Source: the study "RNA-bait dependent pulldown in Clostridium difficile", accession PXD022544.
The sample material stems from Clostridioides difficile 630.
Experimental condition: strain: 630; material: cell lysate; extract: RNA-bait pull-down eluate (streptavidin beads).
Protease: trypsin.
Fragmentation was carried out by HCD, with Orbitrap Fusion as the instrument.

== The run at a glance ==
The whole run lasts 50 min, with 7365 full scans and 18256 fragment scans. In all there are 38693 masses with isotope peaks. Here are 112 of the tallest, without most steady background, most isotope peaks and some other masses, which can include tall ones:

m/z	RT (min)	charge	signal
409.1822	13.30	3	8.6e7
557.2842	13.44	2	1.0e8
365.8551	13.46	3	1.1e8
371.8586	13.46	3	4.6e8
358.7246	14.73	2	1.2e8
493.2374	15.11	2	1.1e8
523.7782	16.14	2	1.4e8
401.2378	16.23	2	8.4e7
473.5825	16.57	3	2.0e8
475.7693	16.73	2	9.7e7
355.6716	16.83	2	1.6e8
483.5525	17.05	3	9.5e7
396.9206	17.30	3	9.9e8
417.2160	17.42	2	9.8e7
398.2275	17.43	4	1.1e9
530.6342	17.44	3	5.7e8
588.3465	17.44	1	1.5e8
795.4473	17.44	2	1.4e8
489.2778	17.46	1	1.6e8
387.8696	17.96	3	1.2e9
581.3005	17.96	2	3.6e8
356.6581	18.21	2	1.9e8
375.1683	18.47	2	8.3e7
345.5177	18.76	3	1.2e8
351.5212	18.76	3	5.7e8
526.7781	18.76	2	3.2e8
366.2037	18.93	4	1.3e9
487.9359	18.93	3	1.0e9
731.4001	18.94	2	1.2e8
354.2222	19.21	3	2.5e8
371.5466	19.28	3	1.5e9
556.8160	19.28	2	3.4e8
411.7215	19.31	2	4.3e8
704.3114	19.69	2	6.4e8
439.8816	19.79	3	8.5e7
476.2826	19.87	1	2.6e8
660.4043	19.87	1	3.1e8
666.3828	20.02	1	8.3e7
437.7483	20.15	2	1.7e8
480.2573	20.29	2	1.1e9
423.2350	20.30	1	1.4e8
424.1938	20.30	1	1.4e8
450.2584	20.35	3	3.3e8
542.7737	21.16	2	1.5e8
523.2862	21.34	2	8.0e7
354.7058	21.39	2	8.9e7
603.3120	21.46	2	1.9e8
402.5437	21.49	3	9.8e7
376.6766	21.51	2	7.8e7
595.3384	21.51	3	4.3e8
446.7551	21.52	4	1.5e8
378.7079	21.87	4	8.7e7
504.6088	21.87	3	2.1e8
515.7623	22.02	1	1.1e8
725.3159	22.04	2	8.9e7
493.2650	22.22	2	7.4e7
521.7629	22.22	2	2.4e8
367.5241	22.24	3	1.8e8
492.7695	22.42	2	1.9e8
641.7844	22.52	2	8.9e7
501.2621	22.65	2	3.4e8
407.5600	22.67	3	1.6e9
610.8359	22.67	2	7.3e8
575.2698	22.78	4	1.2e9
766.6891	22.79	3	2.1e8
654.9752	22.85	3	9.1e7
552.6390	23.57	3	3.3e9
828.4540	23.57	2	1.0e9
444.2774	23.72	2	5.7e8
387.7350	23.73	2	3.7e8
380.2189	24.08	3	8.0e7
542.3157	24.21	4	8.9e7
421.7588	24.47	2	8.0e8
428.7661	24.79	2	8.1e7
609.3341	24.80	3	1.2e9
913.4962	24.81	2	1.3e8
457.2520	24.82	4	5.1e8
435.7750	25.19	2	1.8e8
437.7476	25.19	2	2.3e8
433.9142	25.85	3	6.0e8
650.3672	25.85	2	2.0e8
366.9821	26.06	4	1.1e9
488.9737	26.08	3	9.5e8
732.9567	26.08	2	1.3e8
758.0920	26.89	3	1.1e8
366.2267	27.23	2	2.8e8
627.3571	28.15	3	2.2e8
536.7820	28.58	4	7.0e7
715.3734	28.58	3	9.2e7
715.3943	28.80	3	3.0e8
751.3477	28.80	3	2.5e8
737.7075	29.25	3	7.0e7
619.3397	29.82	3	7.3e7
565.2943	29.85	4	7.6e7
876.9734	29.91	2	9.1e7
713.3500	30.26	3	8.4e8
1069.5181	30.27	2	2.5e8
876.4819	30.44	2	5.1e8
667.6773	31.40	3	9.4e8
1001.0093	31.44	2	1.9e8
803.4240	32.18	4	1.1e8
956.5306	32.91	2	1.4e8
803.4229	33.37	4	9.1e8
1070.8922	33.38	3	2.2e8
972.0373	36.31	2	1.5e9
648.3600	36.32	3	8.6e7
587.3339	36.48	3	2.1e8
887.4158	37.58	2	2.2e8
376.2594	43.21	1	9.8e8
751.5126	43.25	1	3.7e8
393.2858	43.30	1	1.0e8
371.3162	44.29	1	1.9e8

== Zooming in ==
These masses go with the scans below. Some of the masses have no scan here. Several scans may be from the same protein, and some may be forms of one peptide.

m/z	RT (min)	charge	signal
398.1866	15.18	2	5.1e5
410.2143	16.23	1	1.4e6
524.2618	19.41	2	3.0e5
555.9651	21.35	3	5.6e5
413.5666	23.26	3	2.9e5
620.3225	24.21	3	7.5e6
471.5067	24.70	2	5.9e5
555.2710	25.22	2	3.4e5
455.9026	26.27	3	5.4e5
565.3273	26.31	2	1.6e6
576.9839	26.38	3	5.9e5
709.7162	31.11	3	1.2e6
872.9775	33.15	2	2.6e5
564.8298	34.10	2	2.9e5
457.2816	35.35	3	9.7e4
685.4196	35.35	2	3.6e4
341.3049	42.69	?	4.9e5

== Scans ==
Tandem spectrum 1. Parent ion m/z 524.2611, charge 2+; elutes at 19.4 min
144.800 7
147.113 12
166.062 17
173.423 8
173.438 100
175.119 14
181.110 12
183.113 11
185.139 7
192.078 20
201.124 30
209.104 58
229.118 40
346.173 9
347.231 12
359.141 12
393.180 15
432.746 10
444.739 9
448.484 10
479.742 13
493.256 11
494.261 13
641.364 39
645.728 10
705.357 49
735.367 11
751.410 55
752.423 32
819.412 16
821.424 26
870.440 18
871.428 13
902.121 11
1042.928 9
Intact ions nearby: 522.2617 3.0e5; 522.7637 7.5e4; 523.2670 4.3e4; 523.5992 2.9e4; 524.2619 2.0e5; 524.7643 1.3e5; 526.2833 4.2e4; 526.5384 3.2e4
Labelled peaks:
- y(6), 705.357
- b(2), 229.118
- y(6)-CH4SO, 641.364
- a(2), 201.124
- y(7), 819.412
- y(4), 494.261
- internal PNM(+15.99), 359.141
- y(1), 147.113
- y(3), 347.231
Assignment: LDNPNM(+15.99)SLK 99%
From: Transcriptional regulator, TPR family (CD630_36680, Q181S0)

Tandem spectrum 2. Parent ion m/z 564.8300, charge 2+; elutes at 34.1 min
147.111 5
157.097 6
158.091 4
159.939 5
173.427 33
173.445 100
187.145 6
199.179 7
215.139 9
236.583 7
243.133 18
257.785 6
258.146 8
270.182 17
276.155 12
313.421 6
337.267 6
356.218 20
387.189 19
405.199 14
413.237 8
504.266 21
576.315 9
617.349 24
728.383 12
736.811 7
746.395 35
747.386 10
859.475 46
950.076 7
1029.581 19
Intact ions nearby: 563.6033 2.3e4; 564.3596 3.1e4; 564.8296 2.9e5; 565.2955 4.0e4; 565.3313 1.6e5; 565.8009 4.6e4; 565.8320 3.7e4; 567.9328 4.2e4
Labelled peaks:
- y(7), 859.475
- y(6), 746.395
- y(5), 617.349
- y(4), 504.266
- internal ILE, 356.218
- y(9), 1029.581
- y(3)-H2O, 387.189
- internal LE, 243.133
- b(3), 270.182
- y(3), 405.199
- y(6)-H2O, 728.383
- y(2), 276.155
- internal LE-CO, 215.139
- y(2)-H2O, 258.146
- internal GILE, 413.237
- b(2), 157.097
- y(1), 147.111
Assignment: VGILELVEEK 99%
From: Transcriptional regulator, ArsR family (CD630_05590, Q189A5)

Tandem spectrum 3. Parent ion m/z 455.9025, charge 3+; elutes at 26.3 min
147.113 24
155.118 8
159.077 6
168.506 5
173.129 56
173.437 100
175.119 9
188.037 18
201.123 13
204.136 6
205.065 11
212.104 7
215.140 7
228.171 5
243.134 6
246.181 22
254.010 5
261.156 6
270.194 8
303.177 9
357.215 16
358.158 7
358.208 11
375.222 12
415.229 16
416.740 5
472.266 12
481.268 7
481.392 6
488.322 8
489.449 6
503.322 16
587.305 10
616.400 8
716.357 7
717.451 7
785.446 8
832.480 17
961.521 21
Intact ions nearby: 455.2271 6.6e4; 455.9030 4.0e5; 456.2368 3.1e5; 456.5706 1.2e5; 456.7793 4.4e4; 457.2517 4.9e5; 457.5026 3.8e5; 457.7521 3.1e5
Labelled peaks:
- y(1), 147.113
- y(2), 246.181
- y(8), 961.521
- y(7), 832.480
- y(4), 503.322
- y(3)-H2O, 357.215
- y(8)-H2O(2+), 472.266
- y(3), 375.222
- b(2), 205.065
- y(5), 616.400
- y(6), 717.451
- y(8)(2+), 481.268
- internal LED, 358.158
- y(7)(2+), 416.740
- y(2)-H2O, 228.171
Assignment: GM(+15.99)SLEDTLKEVK 99%
From: Glycerol-3-phosphate dehydrogenase [NAD(P)+] (gpsA, Q182W5)

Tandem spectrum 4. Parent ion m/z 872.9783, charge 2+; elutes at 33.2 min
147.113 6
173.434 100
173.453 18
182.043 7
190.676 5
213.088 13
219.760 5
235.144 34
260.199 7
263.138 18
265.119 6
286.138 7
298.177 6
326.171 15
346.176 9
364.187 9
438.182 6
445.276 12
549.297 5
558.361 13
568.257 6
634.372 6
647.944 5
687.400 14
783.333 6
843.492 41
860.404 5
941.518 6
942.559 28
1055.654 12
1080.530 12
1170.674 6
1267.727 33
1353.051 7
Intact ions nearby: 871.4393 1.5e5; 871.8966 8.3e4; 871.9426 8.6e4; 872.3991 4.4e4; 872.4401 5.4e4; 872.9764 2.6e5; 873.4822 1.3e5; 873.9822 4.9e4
Labelled peaks:
- y(9), 843.492
- a(2), 235.144
- y(13), 1267.727
- y(10), 942.559
- b(2), 263.138
- internal PDI, 326.171
- y(7), 687.400
- y(6), 558.361
- internal PD, 213.088
- y(11), 1055.654
- y(5), 445.276
- b(3)-H2O, 346.176
- b(3), 364.187
- internal GVE, 286.138
- y(2), 260.199
- y(1), 147.113
- internal YT, 265.119
- y(12), 1170.674
- y(13)(2+), 634.372
Assignment: VYTNPDIVGVELGGALK 99%
From: Glycerol-3-phosphate dehydrogenase [NAD(P)+] (gpsA, Q182W5)

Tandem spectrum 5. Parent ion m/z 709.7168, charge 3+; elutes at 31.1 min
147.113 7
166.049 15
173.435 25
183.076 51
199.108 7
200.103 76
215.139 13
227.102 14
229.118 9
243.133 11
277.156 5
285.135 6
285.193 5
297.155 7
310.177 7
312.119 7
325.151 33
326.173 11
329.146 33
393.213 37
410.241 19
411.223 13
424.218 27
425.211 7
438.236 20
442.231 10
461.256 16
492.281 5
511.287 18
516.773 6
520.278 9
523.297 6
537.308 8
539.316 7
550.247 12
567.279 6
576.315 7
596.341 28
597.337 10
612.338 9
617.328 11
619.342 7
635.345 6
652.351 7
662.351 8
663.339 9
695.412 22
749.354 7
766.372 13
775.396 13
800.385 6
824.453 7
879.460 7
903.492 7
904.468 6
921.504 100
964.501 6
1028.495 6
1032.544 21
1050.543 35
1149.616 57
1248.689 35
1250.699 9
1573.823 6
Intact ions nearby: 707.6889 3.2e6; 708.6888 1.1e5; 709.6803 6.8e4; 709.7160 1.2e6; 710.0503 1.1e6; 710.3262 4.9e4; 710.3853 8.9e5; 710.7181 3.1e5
Labelled peaks: nothing assigned
Assignment: unknown

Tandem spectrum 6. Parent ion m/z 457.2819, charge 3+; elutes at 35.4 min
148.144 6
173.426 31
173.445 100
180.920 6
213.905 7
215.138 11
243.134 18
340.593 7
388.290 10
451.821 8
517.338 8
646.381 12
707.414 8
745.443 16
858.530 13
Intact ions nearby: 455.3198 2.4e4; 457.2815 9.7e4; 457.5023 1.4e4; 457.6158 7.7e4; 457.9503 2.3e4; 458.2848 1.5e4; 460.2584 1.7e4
Compared with scan 2, the neutral mass is about 241.18 Da heavier. Moved by the same mass: that scan's y(1) to 388.290 (y(3) here), y(2) to 517.338 (y(4) here), y(3) to 646.381 (y(5) here), y(4) to 745.443 (y(6) here), y(5) to 858.530 (y(7) here).
Labelled peaks:
- y(6), 745.443
- y(7), 858.530
- y(5), 646.381
- y(3), 388.290
- y(4), 517.338
Assignment: VGILELVEEKIK 90%
From: Transcriptional regulator, ArsR family (CD630_05590, Q189A5)

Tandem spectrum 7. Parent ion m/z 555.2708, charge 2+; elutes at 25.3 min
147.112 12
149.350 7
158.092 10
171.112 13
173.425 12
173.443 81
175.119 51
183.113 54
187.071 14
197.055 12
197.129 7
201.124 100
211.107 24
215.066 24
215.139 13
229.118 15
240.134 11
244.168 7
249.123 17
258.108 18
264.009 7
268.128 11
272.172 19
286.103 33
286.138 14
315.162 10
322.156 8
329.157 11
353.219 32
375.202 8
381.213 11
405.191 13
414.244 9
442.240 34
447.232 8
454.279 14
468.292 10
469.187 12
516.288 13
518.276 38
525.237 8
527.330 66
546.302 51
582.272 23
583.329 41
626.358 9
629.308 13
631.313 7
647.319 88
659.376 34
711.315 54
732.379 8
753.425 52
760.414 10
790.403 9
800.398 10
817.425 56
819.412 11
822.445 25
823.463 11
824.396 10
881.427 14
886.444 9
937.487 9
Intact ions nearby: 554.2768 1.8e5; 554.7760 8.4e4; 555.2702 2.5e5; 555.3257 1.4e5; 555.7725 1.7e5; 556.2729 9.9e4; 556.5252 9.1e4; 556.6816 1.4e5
Labelled peaks:
- a(2), 201.124
- y(5)-CH4SO, 647.319
- y(7)-CH4SO, 817.425
- y(5), 711.315
- y(1), 175.119
- y(4)-CH4SO, 518.276
- b(2)-H2O, 211.107
- y(4), 582.272
- b(2), 229.118
- y(7), 881.427
- b(3), 286.138
- y(3)-CH4SO, 405.191
- y(3), 469.187
- b(3)-H2O, 268.128
- b(4)-H2O, 381.213
- y(6), 824.396
- y(1)-NH3, 158.092
- y(2), 322.156
Assignment: EVGIELM(+15.99)M(+15.99)R 99%
From: Glycerol-3-phosphate dehydrogenase [NAD(P)+] (gpsA, Q182W5)

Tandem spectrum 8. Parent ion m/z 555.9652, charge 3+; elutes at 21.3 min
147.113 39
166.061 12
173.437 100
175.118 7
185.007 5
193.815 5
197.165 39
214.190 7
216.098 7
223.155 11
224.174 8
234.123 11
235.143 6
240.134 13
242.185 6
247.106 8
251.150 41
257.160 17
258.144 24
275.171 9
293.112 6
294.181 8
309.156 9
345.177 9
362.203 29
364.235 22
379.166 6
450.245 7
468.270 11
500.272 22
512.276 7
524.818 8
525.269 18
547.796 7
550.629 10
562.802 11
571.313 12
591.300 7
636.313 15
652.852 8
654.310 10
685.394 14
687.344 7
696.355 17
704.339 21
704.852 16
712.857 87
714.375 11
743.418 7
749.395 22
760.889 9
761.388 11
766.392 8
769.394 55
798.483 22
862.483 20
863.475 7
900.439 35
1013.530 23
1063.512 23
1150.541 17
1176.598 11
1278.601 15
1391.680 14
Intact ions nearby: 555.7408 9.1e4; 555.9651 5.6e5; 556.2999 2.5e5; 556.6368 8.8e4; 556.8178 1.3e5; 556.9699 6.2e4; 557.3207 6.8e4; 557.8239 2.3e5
Labelled peaks:
- y(12)(2+), 712.857
- y(13)(2+), 769.394
- y(1), 147.113
- y(3), 362.203
- y(2)-NH3, 258.144
- y(6)-H2O, 749.395
- y(12)-NH3(2+), 704.339
- y(4), 525.269
- y(2)-H2O, 257.160
- b(12)(2+), 696.355
- b(10)(2+), 571.313
- y(13)-NH3(2+) 13C, 761.388
- b(10)-NH3(2+), 562.802
- y(5), 654.310
- y(3)-NH3, 345.177
- y(13)-NH3(2+), 760.889
- y(2), 275.171
- b(11)(2+), 652.852
- b(2)-H2O, 224.174
- b(5)-NH3, 512.276
- a(2), 214.190
- b(12)-H2O(2+), 687.344
- b(8)(2+), 450.245
- b(2), 242.185
Assignment: KIGETDRVLEYSQK 99%
From: Transcriptional regulator, TPR family (CD630_36680, Q181S0)

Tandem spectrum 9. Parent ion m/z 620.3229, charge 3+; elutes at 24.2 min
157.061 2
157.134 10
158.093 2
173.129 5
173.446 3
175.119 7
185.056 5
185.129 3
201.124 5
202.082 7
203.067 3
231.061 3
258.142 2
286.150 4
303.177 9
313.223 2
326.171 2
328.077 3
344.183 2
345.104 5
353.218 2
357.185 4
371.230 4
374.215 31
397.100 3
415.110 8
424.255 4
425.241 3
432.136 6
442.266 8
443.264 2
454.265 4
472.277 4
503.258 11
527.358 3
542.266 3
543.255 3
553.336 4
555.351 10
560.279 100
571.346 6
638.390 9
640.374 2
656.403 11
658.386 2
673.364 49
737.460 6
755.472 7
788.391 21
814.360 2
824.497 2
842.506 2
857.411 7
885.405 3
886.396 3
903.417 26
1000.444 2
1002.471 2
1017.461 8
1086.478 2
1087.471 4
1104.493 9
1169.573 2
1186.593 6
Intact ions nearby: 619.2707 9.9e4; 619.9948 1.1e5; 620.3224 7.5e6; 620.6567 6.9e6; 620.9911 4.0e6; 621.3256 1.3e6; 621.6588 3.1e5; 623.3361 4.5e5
Labelled peaks: nothing assigned
Assignment: no reliable match

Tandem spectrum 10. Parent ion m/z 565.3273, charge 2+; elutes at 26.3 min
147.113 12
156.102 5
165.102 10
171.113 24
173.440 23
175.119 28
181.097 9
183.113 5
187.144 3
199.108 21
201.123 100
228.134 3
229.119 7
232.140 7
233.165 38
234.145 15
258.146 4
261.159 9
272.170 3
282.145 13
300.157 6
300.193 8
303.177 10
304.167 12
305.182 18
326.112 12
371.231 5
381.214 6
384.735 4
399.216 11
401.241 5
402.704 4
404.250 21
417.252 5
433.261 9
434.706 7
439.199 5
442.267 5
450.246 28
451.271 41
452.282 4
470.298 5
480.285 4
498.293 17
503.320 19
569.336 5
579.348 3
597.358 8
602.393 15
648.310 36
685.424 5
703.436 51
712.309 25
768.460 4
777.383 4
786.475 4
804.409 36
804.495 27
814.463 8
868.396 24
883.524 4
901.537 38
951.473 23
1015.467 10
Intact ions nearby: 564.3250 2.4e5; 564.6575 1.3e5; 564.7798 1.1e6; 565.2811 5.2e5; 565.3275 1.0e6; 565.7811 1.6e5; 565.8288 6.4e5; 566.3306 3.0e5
Labelled peaks:
- a(2), 201.123
- y(7), 703.436
- y(9)(2+), 451.271
- y(9), 901.537
- internal VA, 171.113
- internal PT, 199.108
- y(4), 404.250
- y(5), 503.320
- y(3), 305.182
- internal PTTVV, 498.293
- y(6), 602.393
- y(2), 234.145
- internal PTT-H2O, 282.145
- y(1), 147.113
- internal PT-H2O, 181.097
- internal PTTVVV, 597.358
- internal TVV, 300.193
- b(2), 229.119
- internal PTT, 300.157
- y(7)-H2O, 685.424
- internal TTVV, 401.241
- y(9)-H2O(2+), 442.267
- y(9)-H2O, 883.524
- internal VAS, 258.146
- y(8)-H2O, 786.475
Assignment: DIPTTVVVASK 99%
From: Glycerol-3-phosphate dehydrogenase [NAD(P)+] (gpsA, Q182W5)

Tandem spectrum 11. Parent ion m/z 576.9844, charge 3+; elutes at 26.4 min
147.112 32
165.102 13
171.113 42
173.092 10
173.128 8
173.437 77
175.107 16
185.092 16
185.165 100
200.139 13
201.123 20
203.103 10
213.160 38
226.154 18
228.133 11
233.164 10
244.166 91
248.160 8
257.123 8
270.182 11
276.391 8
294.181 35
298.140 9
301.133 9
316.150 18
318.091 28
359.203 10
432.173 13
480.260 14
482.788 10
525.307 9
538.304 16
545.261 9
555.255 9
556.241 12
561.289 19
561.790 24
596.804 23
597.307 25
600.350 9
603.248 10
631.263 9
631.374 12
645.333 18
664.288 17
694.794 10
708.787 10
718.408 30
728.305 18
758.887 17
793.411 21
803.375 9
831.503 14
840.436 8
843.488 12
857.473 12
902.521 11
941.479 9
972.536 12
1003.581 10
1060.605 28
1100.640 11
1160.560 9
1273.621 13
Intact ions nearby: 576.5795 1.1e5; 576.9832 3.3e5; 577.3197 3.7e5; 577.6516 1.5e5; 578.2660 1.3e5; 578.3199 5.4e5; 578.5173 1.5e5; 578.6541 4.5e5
Labelled peaks:
- a(2), 185.165
- y(2), 244.166
- b(2), 213.160
- y(1), 147.112
- internal SDD, 318.091
- internal LSD, 316.150
- y(2)-H2O, 226.154
- y(14)(2+), 758.887
- y(9), 972.536
- y(8), 843.488
- y(10), 1100.640
- y(5)-NH3, 525.307
- internal LSD-H2O, 298.140
- y(11)(2+), 600.350
Assignment: VLSDDVKESTLANIPK 90%
From: 3-oxoacyl-[acyl-carrier-protein] reductase (fabG, Q18B45)

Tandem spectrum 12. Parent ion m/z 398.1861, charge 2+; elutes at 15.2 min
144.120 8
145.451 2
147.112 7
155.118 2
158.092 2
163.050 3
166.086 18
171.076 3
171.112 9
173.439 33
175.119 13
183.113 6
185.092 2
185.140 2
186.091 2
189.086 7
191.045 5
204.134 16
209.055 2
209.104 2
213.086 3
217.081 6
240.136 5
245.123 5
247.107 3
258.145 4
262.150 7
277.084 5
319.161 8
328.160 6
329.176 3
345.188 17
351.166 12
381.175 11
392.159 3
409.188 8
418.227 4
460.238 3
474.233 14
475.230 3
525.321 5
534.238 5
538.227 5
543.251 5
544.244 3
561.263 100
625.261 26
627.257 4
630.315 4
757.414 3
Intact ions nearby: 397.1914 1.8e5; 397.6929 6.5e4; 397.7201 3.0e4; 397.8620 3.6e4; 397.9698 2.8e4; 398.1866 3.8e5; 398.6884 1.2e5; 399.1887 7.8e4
Labelled peaks:
- y(5)-CH4SO, 561.263
- y(5), 625.261
- y(3)-CH4SO, 345.188
- y(4)-CH4SO, 474.233
- y(1), 175.119
- b(2), 171.112
- y(3), 409.188
- y(2), 262.150
- y(4), 538.227
- b(3)-H2O, 240.136
- y(2)-NH3, 245.123
- b(3), 258.145
- y(3)-NH3, 392.159
- y(1)-NH3, 158.092
Assignment: GISEM(+15.99)SR 99%
From: Glycerol-3-phosphate dehydrogenase [NAD(P)+] (gpsA, Q182W5)

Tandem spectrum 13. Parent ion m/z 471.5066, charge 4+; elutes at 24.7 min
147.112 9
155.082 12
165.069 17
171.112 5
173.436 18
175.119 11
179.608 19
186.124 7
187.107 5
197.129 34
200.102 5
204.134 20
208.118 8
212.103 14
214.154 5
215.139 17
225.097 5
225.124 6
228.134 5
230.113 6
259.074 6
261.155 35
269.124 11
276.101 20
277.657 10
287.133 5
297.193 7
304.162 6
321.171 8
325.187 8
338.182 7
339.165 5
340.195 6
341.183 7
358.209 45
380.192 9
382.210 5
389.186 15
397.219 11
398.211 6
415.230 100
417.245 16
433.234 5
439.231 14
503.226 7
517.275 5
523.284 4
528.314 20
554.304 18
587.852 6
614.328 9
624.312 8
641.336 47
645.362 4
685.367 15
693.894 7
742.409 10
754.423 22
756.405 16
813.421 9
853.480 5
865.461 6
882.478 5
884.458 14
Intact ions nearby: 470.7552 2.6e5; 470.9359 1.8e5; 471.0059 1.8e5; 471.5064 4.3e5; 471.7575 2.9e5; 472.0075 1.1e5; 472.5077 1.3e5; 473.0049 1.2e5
Labelled peaks:
- y(5), 641.336
- y(6), 754.423
- y(4), 554.304
- a(2), 215.139
- y(3), 417.245
- y(1), 175.119
- y(4)(2+), 277.657
- internal HIE, 380.192
- b(6)-H2O, 624.312
- y(5)(2+), 321.171
- internal ISH, 338.182
- y(2), 304.162
- b(2)-H2O, 225.124
- y(2)-NH3, 287.133
- y(7)-NH3(2+), 433.234
- y(7), 882.478
Assignment: ELAGDRITAAQISHIER with an M+3 precursor 90%
From: Transcriptional regulator, TPR family (CD630_36680, Q181S0)

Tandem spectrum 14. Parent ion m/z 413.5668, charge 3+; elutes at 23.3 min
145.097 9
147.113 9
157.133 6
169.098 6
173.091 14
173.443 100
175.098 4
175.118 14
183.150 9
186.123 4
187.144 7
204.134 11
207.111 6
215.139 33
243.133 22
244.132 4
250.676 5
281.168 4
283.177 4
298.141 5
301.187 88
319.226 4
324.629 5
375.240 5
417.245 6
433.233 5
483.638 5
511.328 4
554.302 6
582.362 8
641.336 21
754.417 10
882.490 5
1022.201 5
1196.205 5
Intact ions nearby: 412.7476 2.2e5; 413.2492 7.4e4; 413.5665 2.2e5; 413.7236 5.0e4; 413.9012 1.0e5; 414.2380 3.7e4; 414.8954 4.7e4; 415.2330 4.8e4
Labelled peaks:
- b(2), 215.139
- y(5), 641.336
- y(1), 175.118
- y(6), 754.417
- a(2), 187.144
- y(3), 417.245
- y(4), 554.302
- y(7)-NH3(2+), 433.233
Assignment: ITAAQISHIER 99%
From: Transcriptional regulator, TPR family (CD630_36680, Q181S0)

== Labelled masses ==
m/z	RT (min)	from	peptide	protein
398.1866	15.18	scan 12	GISEM(+15.99)SR	gpsA
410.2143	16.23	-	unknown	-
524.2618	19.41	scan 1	LDNPNM(+15.99)SLK	Transcriptional regulator, TPR family (Q181S0)
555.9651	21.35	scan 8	KIGETDRVLEYSQK	Transcriptional regulator, TPR family (Q181S0)
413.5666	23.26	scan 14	ITAAQISHIER	Transcriptional regulator, TPR family (Q181S0)
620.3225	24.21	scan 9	unknown	-
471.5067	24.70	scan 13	ELAGDRITAAQISHIER with an M+3 precursor	Transcriptional regulator, TPR family (Q181S0)
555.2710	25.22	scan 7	EVGIELM(+15.99)M(+15.99)R	gpsA
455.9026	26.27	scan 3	GM(+15.99)SLEDTLKEVK	gpsA
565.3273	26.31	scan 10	DIPTTVVVASK	gpsA
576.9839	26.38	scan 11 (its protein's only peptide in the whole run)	VLSDDVKESTLANIPK	fabG (rests on one peptide)
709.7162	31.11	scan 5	unknown	-
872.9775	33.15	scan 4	VYTNPDIVGVELGGALK	gpsA
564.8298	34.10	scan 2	VGILELVEEK	Transcriptional regulator, ArsR family (Q189A5)
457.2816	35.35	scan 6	VGILELVEEKIK	Transcriptional regulator, ArsR family (Q189A5)
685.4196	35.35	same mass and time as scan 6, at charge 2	VGILELVEEKIK	Transcriptional regulator, ArsR family (Q189A5)
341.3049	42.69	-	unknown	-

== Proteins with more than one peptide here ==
- Scans 1, 8, 13 and 14: 4 peptides of Transcriptional regulator, TPR family (CD630_36680, Q181S0). These scans cover residues 23-39, 210-218 and 288-301 of its 430 residues.
- Scans 2 and 6: 2 peptides of Transcriptional regulator, ArsR family (CD630_05590, Q189A5). These scans cover residues 59-70 of its 187 residues.
- Scans 3, 4, 7, 10 and 12: 5 peptides of Glycerol-3-phosphate dehydrogenase [NAD(P)+] (gpsA, Q182W5). These scans cover residues 148-158, 177-193, 220-226, 268-279 and 320-328 of its 343 residues.